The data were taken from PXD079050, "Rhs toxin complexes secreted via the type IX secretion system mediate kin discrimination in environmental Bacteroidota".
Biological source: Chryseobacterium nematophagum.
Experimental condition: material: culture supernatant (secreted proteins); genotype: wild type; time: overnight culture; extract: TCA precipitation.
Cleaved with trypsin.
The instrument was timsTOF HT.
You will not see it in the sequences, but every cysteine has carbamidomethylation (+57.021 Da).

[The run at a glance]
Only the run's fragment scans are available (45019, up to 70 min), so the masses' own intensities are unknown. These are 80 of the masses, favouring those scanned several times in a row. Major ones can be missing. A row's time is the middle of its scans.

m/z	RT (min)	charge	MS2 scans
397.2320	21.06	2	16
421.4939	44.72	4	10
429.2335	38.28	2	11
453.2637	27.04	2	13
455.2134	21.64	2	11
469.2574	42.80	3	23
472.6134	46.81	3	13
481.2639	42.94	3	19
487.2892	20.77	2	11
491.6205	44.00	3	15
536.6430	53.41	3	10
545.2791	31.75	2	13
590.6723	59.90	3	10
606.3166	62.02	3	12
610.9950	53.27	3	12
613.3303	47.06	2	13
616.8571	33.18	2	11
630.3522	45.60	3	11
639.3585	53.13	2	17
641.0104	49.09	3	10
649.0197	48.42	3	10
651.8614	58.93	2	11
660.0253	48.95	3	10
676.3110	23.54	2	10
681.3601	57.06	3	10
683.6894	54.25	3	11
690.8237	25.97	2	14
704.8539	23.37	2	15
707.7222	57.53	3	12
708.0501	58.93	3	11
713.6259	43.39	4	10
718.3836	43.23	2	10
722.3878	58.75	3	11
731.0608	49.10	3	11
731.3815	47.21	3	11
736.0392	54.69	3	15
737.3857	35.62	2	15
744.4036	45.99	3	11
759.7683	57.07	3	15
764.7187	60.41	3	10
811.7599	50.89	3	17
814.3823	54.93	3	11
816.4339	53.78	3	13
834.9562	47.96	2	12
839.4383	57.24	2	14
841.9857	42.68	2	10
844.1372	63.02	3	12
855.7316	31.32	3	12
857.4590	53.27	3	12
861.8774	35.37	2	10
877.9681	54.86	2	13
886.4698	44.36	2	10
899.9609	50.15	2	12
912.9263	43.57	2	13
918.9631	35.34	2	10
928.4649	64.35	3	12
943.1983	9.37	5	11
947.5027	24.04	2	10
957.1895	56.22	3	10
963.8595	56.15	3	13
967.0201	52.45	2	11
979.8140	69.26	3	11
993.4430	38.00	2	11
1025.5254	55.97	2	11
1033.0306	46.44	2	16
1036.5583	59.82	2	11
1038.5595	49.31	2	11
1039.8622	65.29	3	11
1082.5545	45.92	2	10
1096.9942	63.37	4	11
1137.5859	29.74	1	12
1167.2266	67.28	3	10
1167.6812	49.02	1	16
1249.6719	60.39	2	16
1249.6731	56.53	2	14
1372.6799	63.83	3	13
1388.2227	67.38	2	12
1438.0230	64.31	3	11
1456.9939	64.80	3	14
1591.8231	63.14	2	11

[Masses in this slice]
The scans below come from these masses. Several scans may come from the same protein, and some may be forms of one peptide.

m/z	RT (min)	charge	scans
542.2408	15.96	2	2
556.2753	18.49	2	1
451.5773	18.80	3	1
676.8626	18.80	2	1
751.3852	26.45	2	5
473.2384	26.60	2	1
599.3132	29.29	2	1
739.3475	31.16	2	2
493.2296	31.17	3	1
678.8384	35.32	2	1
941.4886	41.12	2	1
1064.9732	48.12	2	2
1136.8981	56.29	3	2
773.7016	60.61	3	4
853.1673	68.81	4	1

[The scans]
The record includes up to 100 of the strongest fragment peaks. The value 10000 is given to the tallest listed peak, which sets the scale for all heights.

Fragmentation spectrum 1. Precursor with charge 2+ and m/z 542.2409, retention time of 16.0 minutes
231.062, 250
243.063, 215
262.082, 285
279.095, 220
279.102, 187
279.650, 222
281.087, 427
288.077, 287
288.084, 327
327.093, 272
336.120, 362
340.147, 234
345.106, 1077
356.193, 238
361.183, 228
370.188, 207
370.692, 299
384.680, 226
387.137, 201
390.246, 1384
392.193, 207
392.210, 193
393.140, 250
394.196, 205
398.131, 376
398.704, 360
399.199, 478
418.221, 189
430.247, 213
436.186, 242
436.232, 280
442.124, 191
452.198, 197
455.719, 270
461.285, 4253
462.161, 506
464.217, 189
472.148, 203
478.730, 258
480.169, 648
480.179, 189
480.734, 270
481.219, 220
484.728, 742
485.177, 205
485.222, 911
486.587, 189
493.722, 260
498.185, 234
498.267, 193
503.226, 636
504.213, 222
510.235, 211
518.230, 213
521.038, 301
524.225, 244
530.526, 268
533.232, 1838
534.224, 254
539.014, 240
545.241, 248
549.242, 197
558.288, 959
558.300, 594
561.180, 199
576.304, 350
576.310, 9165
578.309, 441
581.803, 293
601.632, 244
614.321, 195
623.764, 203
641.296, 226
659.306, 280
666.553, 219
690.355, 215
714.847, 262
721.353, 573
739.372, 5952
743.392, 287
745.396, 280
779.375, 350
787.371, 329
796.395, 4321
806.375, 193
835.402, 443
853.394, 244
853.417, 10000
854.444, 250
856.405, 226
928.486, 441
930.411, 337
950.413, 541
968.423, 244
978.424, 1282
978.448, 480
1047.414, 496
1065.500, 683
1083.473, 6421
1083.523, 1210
Fragment ions: 390.246 = y3 +SKR | 461.285 = y4 +A | 576.310 = y5 +D | 739.372 = y6 +Y | 370.188 = y6^2+ | 796.395 = y7 +G | 398.704 = y7^2+ | 853.417 = y8 +G | 484.728 = y9^2+ +D | 231.062 = b2 +DD | 288.084 = b3 +G | 345.106 = b4 +G | 558.300 = y5-H2O | 279.650 = y5-H2O^2+ | 721.353 = y6-H2O | 361.183 = y6-H2O^2+ | 779.375 = y7-NH3 | 835.402 = y8-H2O | 327.093 = b4-H2O | 533.232 = prec-H2O^2+ | 1083.473 = prec | 336.120 = GYD internal | 393.140 = DGGY internal
Possible sequences:
1) DDGGYDASKR: 99%

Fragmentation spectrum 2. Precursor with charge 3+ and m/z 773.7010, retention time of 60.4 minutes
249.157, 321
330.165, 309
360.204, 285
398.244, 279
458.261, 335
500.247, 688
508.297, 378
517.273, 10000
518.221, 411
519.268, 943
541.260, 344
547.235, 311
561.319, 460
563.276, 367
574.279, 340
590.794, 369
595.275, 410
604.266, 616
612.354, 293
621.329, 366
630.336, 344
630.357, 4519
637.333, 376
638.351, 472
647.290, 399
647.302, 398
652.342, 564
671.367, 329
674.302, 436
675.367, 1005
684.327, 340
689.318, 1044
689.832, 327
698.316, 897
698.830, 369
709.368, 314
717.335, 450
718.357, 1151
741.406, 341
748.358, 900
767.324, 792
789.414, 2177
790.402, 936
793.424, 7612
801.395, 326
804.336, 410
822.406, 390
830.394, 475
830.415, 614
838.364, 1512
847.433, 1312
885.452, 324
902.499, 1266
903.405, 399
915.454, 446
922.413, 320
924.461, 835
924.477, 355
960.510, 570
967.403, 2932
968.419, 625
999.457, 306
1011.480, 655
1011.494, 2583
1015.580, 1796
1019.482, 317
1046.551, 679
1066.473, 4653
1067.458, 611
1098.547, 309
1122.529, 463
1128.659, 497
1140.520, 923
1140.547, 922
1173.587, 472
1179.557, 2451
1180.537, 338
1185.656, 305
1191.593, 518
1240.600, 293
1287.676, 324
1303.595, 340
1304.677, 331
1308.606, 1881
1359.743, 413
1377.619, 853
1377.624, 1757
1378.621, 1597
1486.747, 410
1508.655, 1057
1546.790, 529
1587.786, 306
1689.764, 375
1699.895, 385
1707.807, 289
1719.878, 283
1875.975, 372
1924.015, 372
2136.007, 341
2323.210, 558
Fragment ions: 517.273 = y5 | 630.357 = y6 +L | 793.424 = y7 +Y | 924.461 = y8 +M | 1011.494 = y9 +S | 1140.547 = y10 +E | 604.266 = b5 | 767.324 = b6 +Y | 838.364 = b7 +A | 967.403 = b8 +E | 1066.473 = b9 +V | 1179.557 = b10 +L | 1308.606 = b11 +E | 500.247 = y5-NH3 | 612.354 = y6-H2O | 1122.529 = y10-H2O | 1377.619 = b12-H2O | 1508.655 = b13-H2O | 330.165 = LES internal
Possible sequences:
1) YPDVEYAEVLESMYLPASSR: 98%
Likely co-fragmented peptide: IYNATGQVISSGIILNNSIDVK/3 at m/z 773.76, with 675.367 = y6 | 748.358 = b7 | 789.414 = y7 | 847.433 = b8 | 902.499 = y8 | 960.510 = b9 | 1015.580 = y9 | 1128.659 = y10 | 1304.677 = b13 | 1359.743 = y13

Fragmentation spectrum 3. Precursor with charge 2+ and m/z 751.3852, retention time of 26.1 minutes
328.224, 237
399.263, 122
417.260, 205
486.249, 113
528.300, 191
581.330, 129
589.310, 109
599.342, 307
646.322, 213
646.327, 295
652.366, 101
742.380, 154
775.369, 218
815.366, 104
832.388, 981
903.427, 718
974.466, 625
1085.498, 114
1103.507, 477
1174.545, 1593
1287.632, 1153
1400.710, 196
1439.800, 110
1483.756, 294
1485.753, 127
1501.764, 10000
Fragment ions: 417.260 = y4 | 589.310 = y6 +GD | 646.327 = y7 +G | 775.369 = y8 +E | 832.388 = y9 +G | 903.427 = y10 +A | 974.466 = y11 +A | 1103.507 = y12 +E | 1174.545 = y13 +A | 1287.632 = y14 +L | 1400.710 = y15 +L | 328.224 = b3 +TLL | 399.263 = b4 +A | 528.300 = b5 +E | 599.342 = b6 +A | 1085.498 = b12 | 815.366 = y9-NH3 | 581.330 = b6-H2O | 652.366 = b7-H2O | 742.380 = prec-H2O^2+ | 1501.764 = prec
Possible sequences:
1) TLLAEAAGEGGDGRGK: 99%

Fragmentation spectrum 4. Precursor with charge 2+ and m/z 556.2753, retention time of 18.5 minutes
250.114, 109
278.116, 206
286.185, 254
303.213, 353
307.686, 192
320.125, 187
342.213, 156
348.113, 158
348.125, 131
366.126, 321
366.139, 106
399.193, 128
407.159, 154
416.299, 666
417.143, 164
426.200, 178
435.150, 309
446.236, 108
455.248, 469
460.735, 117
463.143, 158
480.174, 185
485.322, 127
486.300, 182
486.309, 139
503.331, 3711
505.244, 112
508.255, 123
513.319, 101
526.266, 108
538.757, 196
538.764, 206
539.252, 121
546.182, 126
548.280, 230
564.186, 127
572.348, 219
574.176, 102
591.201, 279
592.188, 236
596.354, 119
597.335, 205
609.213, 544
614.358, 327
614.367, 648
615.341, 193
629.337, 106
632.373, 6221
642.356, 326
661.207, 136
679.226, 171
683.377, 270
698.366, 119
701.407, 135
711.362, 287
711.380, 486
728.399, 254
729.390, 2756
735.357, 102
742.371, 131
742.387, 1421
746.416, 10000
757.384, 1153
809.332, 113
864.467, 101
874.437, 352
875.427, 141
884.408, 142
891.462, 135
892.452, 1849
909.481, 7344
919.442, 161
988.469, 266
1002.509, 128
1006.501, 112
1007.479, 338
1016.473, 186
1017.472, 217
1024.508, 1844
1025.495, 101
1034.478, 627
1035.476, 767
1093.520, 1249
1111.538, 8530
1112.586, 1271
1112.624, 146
Fragment ions: 303.213 = y2 +KR | 416.299 = y3 +L | 503.331 = y4 +S | 632.373 = y5 +E | 746.416 = y6 +N | 909.481 = y7 +Y | 455.248 = y7^2+ | 1024.508 = y8 +D | 366.126 = b3 +SDY | 480.174 = b4 +N | 609.213 = b5 +E | 809.332 = b7 +SL | 286.185 = y2-NH3 | 485.322 = y4-H2O | 486.300 = y4-NH3 | 614.358 = y5-H2O | 615.341 = y5-NH3 | 307.686 = y5-H2O^2+ | 728.399 = y6-H2O | 729.390 = y6-NH3 | 891.462 = y7-H2O | 892.452 = y7-NH3 | 446.236 = y7-H2O^2+ | 1006.501 = y8-H2O | 1007.479 = y8-NH3 | 463.143 = b4-NH3 | 591.201 = b5-H2O | 592.188 = b5-NH3 | 679.226 = b6-NH3 | 1111.538 = prec | 278.116 = YN internal | 407.159 = YNE internal
Possible sequences:
1) SDYNESLKR: 99%

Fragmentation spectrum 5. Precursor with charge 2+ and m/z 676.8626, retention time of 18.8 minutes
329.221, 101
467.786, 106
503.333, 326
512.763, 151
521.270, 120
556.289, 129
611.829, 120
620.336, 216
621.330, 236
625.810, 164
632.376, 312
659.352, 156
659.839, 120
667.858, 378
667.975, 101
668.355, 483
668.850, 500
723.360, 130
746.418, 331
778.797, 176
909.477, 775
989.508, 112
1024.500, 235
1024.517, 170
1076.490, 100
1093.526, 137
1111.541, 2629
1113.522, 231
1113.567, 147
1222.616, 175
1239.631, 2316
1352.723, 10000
Compared with scan 4, this peptide measures about 241.17 Da heavier. Recurring here: scan 4's y4, y5, y6, y7 and y8.
Fragment ions: 503.333 = y4 | 632.376 = y5 +E | 746.418 = y6 +N | 909.477 = y7 +Y | 1024.500 = y8 +D | 512.763 = y8^2+ | 1111.541 = y9 +S | 1239.631 = y10 +K | 329.221 = b3 +LKS | 1093.526 = y9-H2O | 1222.616 = y10-NH3 | 667.858 = prec-H2O^2+ | 668.355 = prec-NH3^2+ | 1352.723 = prec
Possible sequences:
1) LKSDYNESLKR: 99%

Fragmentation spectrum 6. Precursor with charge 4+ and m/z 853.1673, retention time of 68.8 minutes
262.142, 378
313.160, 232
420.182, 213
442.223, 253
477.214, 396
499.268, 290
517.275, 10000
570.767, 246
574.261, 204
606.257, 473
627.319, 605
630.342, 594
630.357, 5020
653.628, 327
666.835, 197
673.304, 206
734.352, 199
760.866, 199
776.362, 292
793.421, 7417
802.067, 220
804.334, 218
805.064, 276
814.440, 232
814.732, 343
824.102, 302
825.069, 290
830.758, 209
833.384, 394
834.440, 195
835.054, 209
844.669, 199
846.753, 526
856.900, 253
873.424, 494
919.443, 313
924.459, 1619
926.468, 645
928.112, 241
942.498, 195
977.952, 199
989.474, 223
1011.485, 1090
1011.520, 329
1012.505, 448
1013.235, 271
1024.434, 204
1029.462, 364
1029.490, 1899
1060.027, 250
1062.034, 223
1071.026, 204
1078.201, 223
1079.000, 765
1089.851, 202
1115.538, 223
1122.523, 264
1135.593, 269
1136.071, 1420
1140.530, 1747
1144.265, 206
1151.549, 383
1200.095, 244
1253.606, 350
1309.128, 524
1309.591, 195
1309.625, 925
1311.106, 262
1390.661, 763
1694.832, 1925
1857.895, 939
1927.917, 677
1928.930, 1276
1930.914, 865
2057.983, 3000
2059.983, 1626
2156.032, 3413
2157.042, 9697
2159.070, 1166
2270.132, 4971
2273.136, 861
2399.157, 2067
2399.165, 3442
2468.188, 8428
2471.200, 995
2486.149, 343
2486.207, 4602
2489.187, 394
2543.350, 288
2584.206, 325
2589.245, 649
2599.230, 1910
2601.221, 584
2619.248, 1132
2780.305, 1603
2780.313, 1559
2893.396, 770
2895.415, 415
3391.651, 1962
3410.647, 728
Compared with scan 2, the neutral mass is about 1090.56 Da heavier. Recurring here: that scan's y5, y6, y7, y8, y9 and y10. Moved by the same mass: scan 2's b5 to 1694.832 (b14 here), b6 to 1857.895 (b15 here), b7 to 1928.930 (b16 here), b8 to 2057.983 (b17 here), b9 to 2157.042 (b18 here).
Fragment ions: 517.275 = y5 | 630.357 = y6 +L | 793.421 = y7 +Y | 924.459 = y8 +M | 1011.485 = y9 +S | 1140.530 = y10 +E | 570.767 = y10^2+ | 1253.606 = y11 +L | 627.319 = y11^2+ | 2156.032 = y19 | 1694.832 = b14 | 1857.895 = b15 +Y | 1928.930 = b16 +A | 2057.983 = b17 +E | 1029.490 = b17^2+ | 2157.042 = b18 +V | 2270.132 = b19 +L | 2399.165 = b20 +E | 1200.095 = b20^2+ | 2486.207 = b21 +S | 1309.128 = b22^2+ +M | 2780.305 = b23 +Y | 1390.661 = b23^2+ | 2893.396 = b24 +L | 499.268 = y5-H2O | 1122.523 = y10-H2O | 1151.549 = y20-NH3^2+ | 2468.188 = b21-H2O | 2599.230 = b22-H2O | 1309.625 = b22^2+ isotope
Possible sequences:
1) VPLHWNTSRYPDVEYAEVLESMYLPASSR: 90%

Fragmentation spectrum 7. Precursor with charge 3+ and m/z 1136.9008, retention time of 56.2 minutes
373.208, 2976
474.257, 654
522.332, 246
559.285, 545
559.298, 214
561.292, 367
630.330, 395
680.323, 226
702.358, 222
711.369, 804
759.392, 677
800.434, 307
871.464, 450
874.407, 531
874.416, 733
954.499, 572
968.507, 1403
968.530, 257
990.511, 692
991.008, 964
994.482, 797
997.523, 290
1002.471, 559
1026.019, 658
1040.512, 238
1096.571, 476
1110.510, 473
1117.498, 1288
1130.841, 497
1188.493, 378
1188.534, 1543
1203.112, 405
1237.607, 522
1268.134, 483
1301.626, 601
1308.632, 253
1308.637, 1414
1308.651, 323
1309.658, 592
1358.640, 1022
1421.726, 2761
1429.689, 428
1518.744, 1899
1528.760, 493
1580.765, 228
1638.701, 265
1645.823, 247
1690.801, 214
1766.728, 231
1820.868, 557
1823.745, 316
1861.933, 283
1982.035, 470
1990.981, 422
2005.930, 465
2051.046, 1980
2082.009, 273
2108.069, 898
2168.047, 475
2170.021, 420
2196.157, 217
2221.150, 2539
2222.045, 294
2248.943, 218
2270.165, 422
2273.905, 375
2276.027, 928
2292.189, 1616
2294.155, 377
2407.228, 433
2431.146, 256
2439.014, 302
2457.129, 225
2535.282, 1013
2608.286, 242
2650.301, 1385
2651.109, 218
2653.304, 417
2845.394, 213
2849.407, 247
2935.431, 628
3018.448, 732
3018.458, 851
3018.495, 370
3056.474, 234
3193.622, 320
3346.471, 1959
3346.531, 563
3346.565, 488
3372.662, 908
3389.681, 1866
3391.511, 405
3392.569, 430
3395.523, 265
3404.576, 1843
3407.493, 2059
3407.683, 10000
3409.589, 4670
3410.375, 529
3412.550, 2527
Fragment ions: 373.208 = y3 +PEK | 474.257 = y4 +T | 561.292 = y5 +S | 759.392 = y7 +PT | 874.416 = y8 +D | 1002.471 = y9 +Q | 1117.498 = y10 +D | 1188.534 = y11 +A | 1301.626 = y12 +L | 1358.640 = y13 +G | 1429.689 = y14 +A | 1528.760 = y15 +V | 994.482 = y20^2+ | 1237.607 = b11 | 1308.637 = b12 +A | 1421.726 = b13 +I | 711.369 = b13^2+ | 990.511 = b19^2+ | 2051.046 = b20 +A | 1026.019 = b20^2+ | 2108.069 = b21 +G | 2221.150 = b22 +L | 2292.189 = b23 +A | 2407.228 = b24 +D | 2535.282 = b25 +Q | 1268.134 = b25^2+ | 2650.301 = b26 +D | 2935.431 = b29 +PTS | 1518.744 = b30^2+ +T | 702.358 = b13-H2O^2+ | 3018.458 = b30-H2O | 559.285 = PAGSFV internal | 991.008 = b19^2+ isotope
Possible sequences:
1) SFVAERPYGMVAIPAGSFVAGLADQDPTSTPEK: 90%

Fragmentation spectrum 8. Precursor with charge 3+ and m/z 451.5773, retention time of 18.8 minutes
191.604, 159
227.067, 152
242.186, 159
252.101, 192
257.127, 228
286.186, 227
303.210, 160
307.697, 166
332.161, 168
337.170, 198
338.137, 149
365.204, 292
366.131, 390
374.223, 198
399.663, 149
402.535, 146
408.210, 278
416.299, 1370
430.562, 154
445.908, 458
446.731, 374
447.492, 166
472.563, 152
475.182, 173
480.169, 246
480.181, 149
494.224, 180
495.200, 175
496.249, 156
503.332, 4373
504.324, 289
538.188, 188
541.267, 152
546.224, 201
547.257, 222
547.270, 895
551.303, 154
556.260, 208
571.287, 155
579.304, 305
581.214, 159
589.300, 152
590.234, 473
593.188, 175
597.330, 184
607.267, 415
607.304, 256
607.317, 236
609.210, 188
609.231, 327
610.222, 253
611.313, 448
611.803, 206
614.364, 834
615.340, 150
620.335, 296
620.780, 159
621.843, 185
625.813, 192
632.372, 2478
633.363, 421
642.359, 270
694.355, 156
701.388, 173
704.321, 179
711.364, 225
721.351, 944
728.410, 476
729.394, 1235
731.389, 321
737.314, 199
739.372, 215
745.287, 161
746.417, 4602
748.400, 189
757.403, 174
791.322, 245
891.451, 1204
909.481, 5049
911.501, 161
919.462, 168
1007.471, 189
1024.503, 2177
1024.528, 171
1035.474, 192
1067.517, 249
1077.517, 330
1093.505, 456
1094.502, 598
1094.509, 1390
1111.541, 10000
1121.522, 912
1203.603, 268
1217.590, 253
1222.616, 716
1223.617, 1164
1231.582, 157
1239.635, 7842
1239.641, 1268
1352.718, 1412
Same neutral mass as scan 5, in a different charge state and at about the same time. The peaks in common include scan 5's y4, y5, y6, y7, y8, y9 and y10.
Fragment ions: 303.210 = y2 +KR | 416.299 = y3 +L | 503.332 = y4 +S | 632.372 = y5 +E | 746.417 = y6 +N | 909.481 = y7 +Y | 1024.503 = y8 +D | 1111.541 = y9 +S | 1239.635 = y10 +K | 242.186 = b2 +LK | 607.304 = b5 +SDY | 721.351 = b6 +N | 286.186 = y2-NH3 | 614.364 = y5-H2O | 615.340 = y5-NH3 | 728.410 = y6-H2O | 729.394 = y6-NH3 | 446.731 = y7-NH3^2+ | 1007.471 = y8-NH3 | 1094.509 = y9-NH3 | 547.270 = y9-H2O^2+ | 1222.616 = y10-NH3 | 611.313 = y10-H2O^2+ | 611.803 = y10-NH3^2+ | 589.300 = b5-H2O | 704.321 = b6-NH3 | 445.908 = prec-NH3^3+ | 1352.718 = prec | 366.131 = SDY internal | 494.224 = KSDY internal
Possible sequences:
1) LKSDYNESLKR: 99%

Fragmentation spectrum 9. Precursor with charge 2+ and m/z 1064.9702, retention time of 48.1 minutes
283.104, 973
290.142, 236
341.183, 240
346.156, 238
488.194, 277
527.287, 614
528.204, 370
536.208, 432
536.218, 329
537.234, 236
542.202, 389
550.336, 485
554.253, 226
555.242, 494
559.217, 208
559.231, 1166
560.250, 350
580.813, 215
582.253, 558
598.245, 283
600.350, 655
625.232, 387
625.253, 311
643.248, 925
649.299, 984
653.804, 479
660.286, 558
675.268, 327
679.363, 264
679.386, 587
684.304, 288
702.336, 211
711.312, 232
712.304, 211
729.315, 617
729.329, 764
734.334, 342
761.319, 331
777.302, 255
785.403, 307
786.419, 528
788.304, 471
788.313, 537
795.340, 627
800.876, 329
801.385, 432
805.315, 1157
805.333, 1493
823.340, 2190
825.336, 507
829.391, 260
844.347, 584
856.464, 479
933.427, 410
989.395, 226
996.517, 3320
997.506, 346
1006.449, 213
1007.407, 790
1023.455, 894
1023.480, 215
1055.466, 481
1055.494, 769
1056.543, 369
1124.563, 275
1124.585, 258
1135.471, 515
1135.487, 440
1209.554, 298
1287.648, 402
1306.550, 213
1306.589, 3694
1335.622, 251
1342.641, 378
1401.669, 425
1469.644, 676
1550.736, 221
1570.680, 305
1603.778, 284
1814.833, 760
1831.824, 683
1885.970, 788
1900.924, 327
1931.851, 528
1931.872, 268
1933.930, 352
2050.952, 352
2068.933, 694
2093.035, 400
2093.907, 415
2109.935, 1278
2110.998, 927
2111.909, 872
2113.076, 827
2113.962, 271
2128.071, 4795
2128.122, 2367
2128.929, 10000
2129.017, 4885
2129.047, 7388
Fragment ions: 290.142 = y2 +DR | 536.218 = y4 +MD | 649.299 = y5 +L | 1023.455 = y9 | 1209.554 = y10 +W | 1306.589 = y11 +P | 653.804 = y11^2+ | 1469.644 = y12 +Y | 1570.680 = y13 +T | 488.194 = b5 | 559.231 = b6 +A | 660.286 = b7 +T | 823.340 = b8 +Y | 795.340 = y6-NH3 | 1006.449 = y9-NH3 | 933.427 = y16-H2O^2+ | 542.202 = b6-NH3 | 643.248 = b7-NH3 | 805.333 = b8-H2O | 2128.929 = prec
Possible sequences:
1) GGMQNATYPWGGPYLMDDR: 99%

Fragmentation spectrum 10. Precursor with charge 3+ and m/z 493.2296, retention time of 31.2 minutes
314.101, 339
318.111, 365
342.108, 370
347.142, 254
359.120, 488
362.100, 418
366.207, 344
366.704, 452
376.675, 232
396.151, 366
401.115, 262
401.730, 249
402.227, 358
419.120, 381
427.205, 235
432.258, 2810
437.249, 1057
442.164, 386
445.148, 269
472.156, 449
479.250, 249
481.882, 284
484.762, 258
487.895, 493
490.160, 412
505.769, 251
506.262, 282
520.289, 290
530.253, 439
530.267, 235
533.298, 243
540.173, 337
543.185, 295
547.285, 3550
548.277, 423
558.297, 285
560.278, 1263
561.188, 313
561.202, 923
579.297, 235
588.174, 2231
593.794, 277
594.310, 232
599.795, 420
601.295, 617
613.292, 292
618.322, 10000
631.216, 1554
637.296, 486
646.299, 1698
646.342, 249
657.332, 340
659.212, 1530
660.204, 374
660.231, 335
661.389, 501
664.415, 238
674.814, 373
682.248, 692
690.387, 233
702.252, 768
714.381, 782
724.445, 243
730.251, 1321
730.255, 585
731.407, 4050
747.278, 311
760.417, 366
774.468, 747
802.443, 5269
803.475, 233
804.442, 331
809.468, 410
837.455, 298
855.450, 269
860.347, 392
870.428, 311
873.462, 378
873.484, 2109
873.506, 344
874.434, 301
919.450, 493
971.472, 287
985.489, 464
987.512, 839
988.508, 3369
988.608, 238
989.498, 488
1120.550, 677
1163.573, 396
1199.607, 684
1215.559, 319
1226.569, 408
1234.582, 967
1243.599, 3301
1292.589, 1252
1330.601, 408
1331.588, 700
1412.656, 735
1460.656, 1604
Fragment ions: 432.258 = y3 +KER | 547.285 = y4 +D | 618.322 = y5 +A | 731.407 = y6 +L | 366.207 = y6^2+ | 802.443 = y7 +A | 401.730 = y7^2+ | 873.484 = y8 +A | 437.249 = y8^2+ | 988.508 = y9 +D | 560.278 = y10^2+ +M | 1234.582 = y11 +D | 646.299 = y12^2+ +G | 747.278 = b7 | 530.253 = y4-NH3 | 601.295 = y5-NH3 | 714.381 = y6-NH3 | 637.296 = y12-H2O^2+ | 318.111 = MDA internal | 362.100 = DMD internal
Possible sequences:
1) WGDMDAALADKER: 99%

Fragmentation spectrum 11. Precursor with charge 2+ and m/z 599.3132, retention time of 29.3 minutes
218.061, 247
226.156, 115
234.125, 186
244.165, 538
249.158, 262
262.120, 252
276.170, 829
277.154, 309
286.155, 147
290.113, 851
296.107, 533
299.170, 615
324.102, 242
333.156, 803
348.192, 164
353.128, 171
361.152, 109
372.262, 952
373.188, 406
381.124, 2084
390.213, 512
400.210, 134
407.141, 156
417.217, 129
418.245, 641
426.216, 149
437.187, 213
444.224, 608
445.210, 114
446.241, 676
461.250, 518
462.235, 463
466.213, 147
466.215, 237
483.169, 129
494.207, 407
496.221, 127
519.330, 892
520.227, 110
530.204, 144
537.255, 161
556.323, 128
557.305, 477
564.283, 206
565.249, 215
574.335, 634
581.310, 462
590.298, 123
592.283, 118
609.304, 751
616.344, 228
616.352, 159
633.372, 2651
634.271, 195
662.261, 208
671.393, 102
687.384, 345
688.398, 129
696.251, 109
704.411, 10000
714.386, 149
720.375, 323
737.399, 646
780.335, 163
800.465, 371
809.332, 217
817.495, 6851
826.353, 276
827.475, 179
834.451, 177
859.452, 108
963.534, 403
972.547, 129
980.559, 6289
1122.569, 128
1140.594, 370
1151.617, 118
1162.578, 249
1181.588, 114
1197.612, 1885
Fragment ions: 244.165 = y2 +PK | 372.262 = y3 +K | 519.330 = y4 +F | 633.372 = y5 +N | 704.411 = y6 +A | 817.495 = y7 +L | 980.559 = y8 +Y | 1140.594 = y9 +C | 218.061 = b2 +GC | 381.124 = b3 +Y | 494.207 = b4 +L | 565.249 = b5 +A | 826.353 = b7 +NF | 226.156 = y2-H2O | 616.344 = y5-NH3 | 687.384 = y6-NH3 | 800.465 = y7-NH3 | 963.534 = y8-NH3 | 662.261 = b6-NH3 | 809.332 = b7-NH3 | 353.128 = a3 | 466.213 = a4 | 590.298 = prec-H2O^2+ | 1197.612 = prec | 234.125 = NF-CO internal | 249.158 = YL-CO internal | 262.120 = NF internal | 276.170 = FK internal | 277.154 = YL internal | 296.107 = CY-CO internal | 299.170 = LAN internal | 324.102 = CY internal | 333.156 = ANF internal | 348.192 = YLA internal | 390.213 = NFK internal | 437.187 = CYL internal | 446.241 = LANF internal | 461.250 = ANFK internal | 462.235 = YLAN internal
Possible sequences:
1) GCYLANFKPK: 99%

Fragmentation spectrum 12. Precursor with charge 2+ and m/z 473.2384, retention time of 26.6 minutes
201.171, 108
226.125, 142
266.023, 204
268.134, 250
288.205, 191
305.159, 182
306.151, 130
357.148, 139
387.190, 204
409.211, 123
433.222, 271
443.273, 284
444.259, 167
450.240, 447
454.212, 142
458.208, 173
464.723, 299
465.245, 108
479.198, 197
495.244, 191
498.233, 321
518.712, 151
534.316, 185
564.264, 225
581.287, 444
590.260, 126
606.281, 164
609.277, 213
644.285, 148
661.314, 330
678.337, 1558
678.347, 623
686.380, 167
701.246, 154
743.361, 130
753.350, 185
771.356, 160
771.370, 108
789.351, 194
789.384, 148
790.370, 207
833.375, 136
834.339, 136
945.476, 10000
Fragment ions: 450.240 = y3 +QFR | 581.287 = y4 +M | 678.337 = y5 +P | 771.356 = b6 | 305.159 = y2-NH3 | 433.222 = y3-NH3 | 564.264 = y4-NH3 | 661.314 = y5-NH3 | 409.211 = y6-NH3^2+ | 479.198 = b4-NH3 | 606.281 = b5-H2O | 753.350 = b6-H2O | 743.361 = a6 | 464.723 = prec-NH3^2+ | 945.476 = prec
Possible sequences:
1) [Gln->pyro-Glu]-QRPMQFR: 99%

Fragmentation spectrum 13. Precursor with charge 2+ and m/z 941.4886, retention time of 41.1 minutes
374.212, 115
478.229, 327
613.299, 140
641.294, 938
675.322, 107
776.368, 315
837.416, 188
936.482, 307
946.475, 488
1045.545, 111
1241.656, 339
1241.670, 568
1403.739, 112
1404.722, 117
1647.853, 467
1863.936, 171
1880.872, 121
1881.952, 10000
Fragment ions: 374.212 = y3 +QAR | 675.322 = y5 +WD | 776.368 = y6 +T | 946.475 = y8 +GI | 1045.545 = y9 +V | 1241.670 = y11 +PV | 1404.722 = y12 +Y | 1647.853 = y14 +KD | 478.229 = b4 | 641.294 = b5 +Y | 837.416 = b7 +PV | 936.482 = b8 +V | 613.299 = a5 | 1881.952 = prec
Possible sequences:
1) AYKDYPVVGITWDQAR: 99%

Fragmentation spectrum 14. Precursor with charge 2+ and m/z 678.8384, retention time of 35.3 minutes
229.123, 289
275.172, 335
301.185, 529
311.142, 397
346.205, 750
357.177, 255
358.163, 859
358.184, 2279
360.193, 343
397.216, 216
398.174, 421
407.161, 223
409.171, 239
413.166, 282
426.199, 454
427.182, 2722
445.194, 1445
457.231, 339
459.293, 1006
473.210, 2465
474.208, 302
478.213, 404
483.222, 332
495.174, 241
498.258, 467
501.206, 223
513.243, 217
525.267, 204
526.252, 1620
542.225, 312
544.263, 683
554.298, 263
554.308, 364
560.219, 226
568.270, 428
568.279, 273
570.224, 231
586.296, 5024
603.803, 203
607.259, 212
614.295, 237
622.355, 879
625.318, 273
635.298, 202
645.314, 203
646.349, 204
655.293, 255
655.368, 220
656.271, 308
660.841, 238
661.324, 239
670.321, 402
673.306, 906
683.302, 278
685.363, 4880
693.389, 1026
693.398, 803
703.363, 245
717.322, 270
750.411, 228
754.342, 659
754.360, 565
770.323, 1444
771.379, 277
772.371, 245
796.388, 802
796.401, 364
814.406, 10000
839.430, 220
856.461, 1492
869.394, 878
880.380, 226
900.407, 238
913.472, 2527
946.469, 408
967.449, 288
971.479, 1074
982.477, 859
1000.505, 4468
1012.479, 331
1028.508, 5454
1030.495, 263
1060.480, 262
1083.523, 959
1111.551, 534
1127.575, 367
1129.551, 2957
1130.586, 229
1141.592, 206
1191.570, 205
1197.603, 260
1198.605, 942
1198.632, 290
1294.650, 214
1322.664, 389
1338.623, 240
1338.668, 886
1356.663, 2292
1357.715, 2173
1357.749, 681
Fragment ions: 275.172 = y2 +QK | 346.205 = y3 +A | 459.293 = y4 +L | 622.355 = y5 +Y | 693.389 = y6 +A | 856.461 = y7 +Y | 971.479 = y8 +D | 1028.508 = y9 +G | 1141.592 = y10 +I | 1198.605 = y11 +G | 839.430 = y7-NH3 | 483.222 = b6-H2O | 717.322 = b8-H2O | 880.380 = b9-H2O | 670.321 = prec-NH3^2+
Possible sequences:
1) GTGIGDYAYLAQK: 99%

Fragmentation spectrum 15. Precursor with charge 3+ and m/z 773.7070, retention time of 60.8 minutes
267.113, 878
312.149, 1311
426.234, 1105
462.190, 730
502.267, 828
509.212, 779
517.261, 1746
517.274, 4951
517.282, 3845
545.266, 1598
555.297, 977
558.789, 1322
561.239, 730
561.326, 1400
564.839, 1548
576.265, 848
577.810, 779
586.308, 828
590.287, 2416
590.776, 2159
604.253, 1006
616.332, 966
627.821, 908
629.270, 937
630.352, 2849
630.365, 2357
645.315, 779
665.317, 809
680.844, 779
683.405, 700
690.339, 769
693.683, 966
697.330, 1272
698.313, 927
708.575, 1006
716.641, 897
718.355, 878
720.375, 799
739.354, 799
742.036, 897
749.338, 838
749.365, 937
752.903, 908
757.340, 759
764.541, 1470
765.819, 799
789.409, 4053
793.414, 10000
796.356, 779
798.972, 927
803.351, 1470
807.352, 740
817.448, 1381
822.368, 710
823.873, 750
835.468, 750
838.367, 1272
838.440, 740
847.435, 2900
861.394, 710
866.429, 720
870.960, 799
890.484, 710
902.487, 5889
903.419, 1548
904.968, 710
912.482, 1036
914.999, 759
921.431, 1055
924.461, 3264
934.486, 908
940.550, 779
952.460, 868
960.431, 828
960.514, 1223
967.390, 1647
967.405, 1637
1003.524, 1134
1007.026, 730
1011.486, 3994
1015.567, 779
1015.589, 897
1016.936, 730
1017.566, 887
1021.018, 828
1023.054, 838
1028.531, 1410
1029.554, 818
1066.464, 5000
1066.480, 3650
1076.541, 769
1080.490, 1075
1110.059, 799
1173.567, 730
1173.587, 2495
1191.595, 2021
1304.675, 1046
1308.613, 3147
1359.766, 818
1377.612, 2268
The same precursor as scan 2 and at about the same time. Recurring here: that scan's b8, b9, b11, y5, y6, y7, y8 and y9.
Fragment ions: 517.274 = y5 | 630.352 = y6 +L | 793.414 = y7 +Y | 924.461 = y8 +M | 1011.486 = y9 +S | 604.253 = b5 | 838.367 = b7 +YA | 967.405 = b8 +E | 1066.480 = b9 +V | 1308.613 = b11 +LE | 1377.612 = b12-H2O | 576.265 = a5
Possible sequences:
1) YPDVEYAEVLESMYLPASSR: 90%
Likely co-fragmented peptide: IYNATGQVISSGIILNNSIDVK/3 at m/z 773.76, with 561.326 = y5 | 789.409 = y7 | 847.435 = b8 | 960.514 = b9 | 1191.595 = b12

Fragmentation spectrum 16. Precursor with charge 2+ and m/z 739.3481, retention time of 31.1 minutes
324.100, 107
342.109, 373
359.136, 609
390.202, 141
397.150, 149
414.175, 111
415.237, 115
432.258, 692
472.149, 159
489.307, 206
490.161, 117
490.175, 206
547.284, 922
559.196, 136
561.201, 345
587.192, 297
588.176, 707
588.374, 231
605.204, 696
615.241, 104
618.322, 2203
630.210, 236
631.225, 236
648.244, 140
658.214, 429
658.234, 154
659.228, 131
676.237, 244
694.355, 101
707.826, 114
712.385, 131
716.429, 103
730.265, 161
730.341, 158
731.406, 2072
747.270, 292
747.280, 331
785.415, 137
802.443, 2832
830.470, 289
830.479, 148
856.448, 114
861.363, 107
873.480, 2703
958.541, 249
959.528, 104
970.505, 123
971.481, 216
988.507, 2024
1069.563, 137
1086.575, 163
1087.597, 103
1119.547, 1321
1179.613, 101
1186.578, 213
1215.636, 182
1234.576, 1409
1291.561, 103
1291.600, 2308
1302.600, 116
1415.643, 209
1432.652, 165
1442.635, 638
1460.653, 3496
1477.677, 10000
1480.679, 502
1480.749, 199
The same neutral mass as scan 10, in a different charge state and at about the same time. The peaks in common include scan 10's y3, y4, y5, y6, y7, y8, y9 and y11.
Fragment ions: 432.258 = y3 +KER | 547.284 = y4 +D | 618.322 = y5 +A | 731.406 = y6 +L | 802.443 = y7 +A | 873.480 = y8 +A | 988.507 = y9 +D | 1119.547 = y10 +M | 1234.576 = y11 +D | 1291.600 = y12 +G | 359.136 = b3 +WGD | 490.175 = b4 +M | 605.204 = b5 +D | 676.237 = b6 +A | 747.280 = b7 +A | 785.415 = y7-NH3 | 856.448 = y8-NH3 | 970.505 = y9-H2O | 971.481 = y9-NH3 | 587.192 = b5-H2O | 658.234 = b6-H2O | 648.244 = a6 | 730.341 = prec-H2O^2+ | 1477.677 = prec
Possible sequences:
1) WGDMDAALADKER: 99%
Likely co-fragmented peptide: FLEQQNQVLQTK/2 at m/z 738.40, with 390.202 = b3 | 489.307 = y4 | 588.374 = y5 | 716.429 = y6 | 830.479 = y7 | 1215.636 = y10

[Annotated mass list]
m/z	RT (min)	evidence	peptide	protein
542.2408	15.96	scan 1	DDGGYDASKR	gldK
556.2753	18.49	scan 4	SDYNESLKR	gldK
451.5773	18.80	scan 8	LKSDYNESLKR	gldK
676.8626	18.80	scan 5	LKSDYNESLKR	gldK
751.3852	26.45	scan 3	TLLAEAAGEGGDGRGK	gldK
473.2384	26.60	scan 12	[Gln->pyro-Glu]-QRPMQFR	gldK
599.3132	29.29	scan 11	GCYLANFKPK	gldK
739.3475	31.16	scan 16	WGDMDAALADKER	gldK
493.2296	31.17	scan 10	WGDMDAALADKER	gldK
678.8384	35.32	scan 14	GTGIGDYAYLAQK	gldK
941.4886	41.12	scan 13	AYKDYPVVGITWDQAR	gldK
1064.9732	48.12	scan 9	GGMQNATYPWGGPYLMDDR	gldK
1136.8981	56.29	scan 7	SFVAERPYGMVAIPAGSFVAGLADQDPTSTPEK	gldK
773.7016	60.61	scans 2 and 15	YPDVEYAEVLESMYLPASSR	gldK
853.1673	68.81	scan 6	VPLHWNTSRYPDVEYAEVLESMYLPASSR	gldK

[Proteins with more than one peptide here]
- Scans 1, 2, 3, 4, 5, 6, 7, 8, 9, 10, 11, 12, 13, 14, 15 and 16: 13 peptides of Gliding motility lipoprotein GldK (gldK, A0A3M7L8S6). These scans cover residues 42-74, 111-139, 157-166, 171-199, 217-229, 269-284, 293-303, 306-312 and 325-353 of its 471 residues.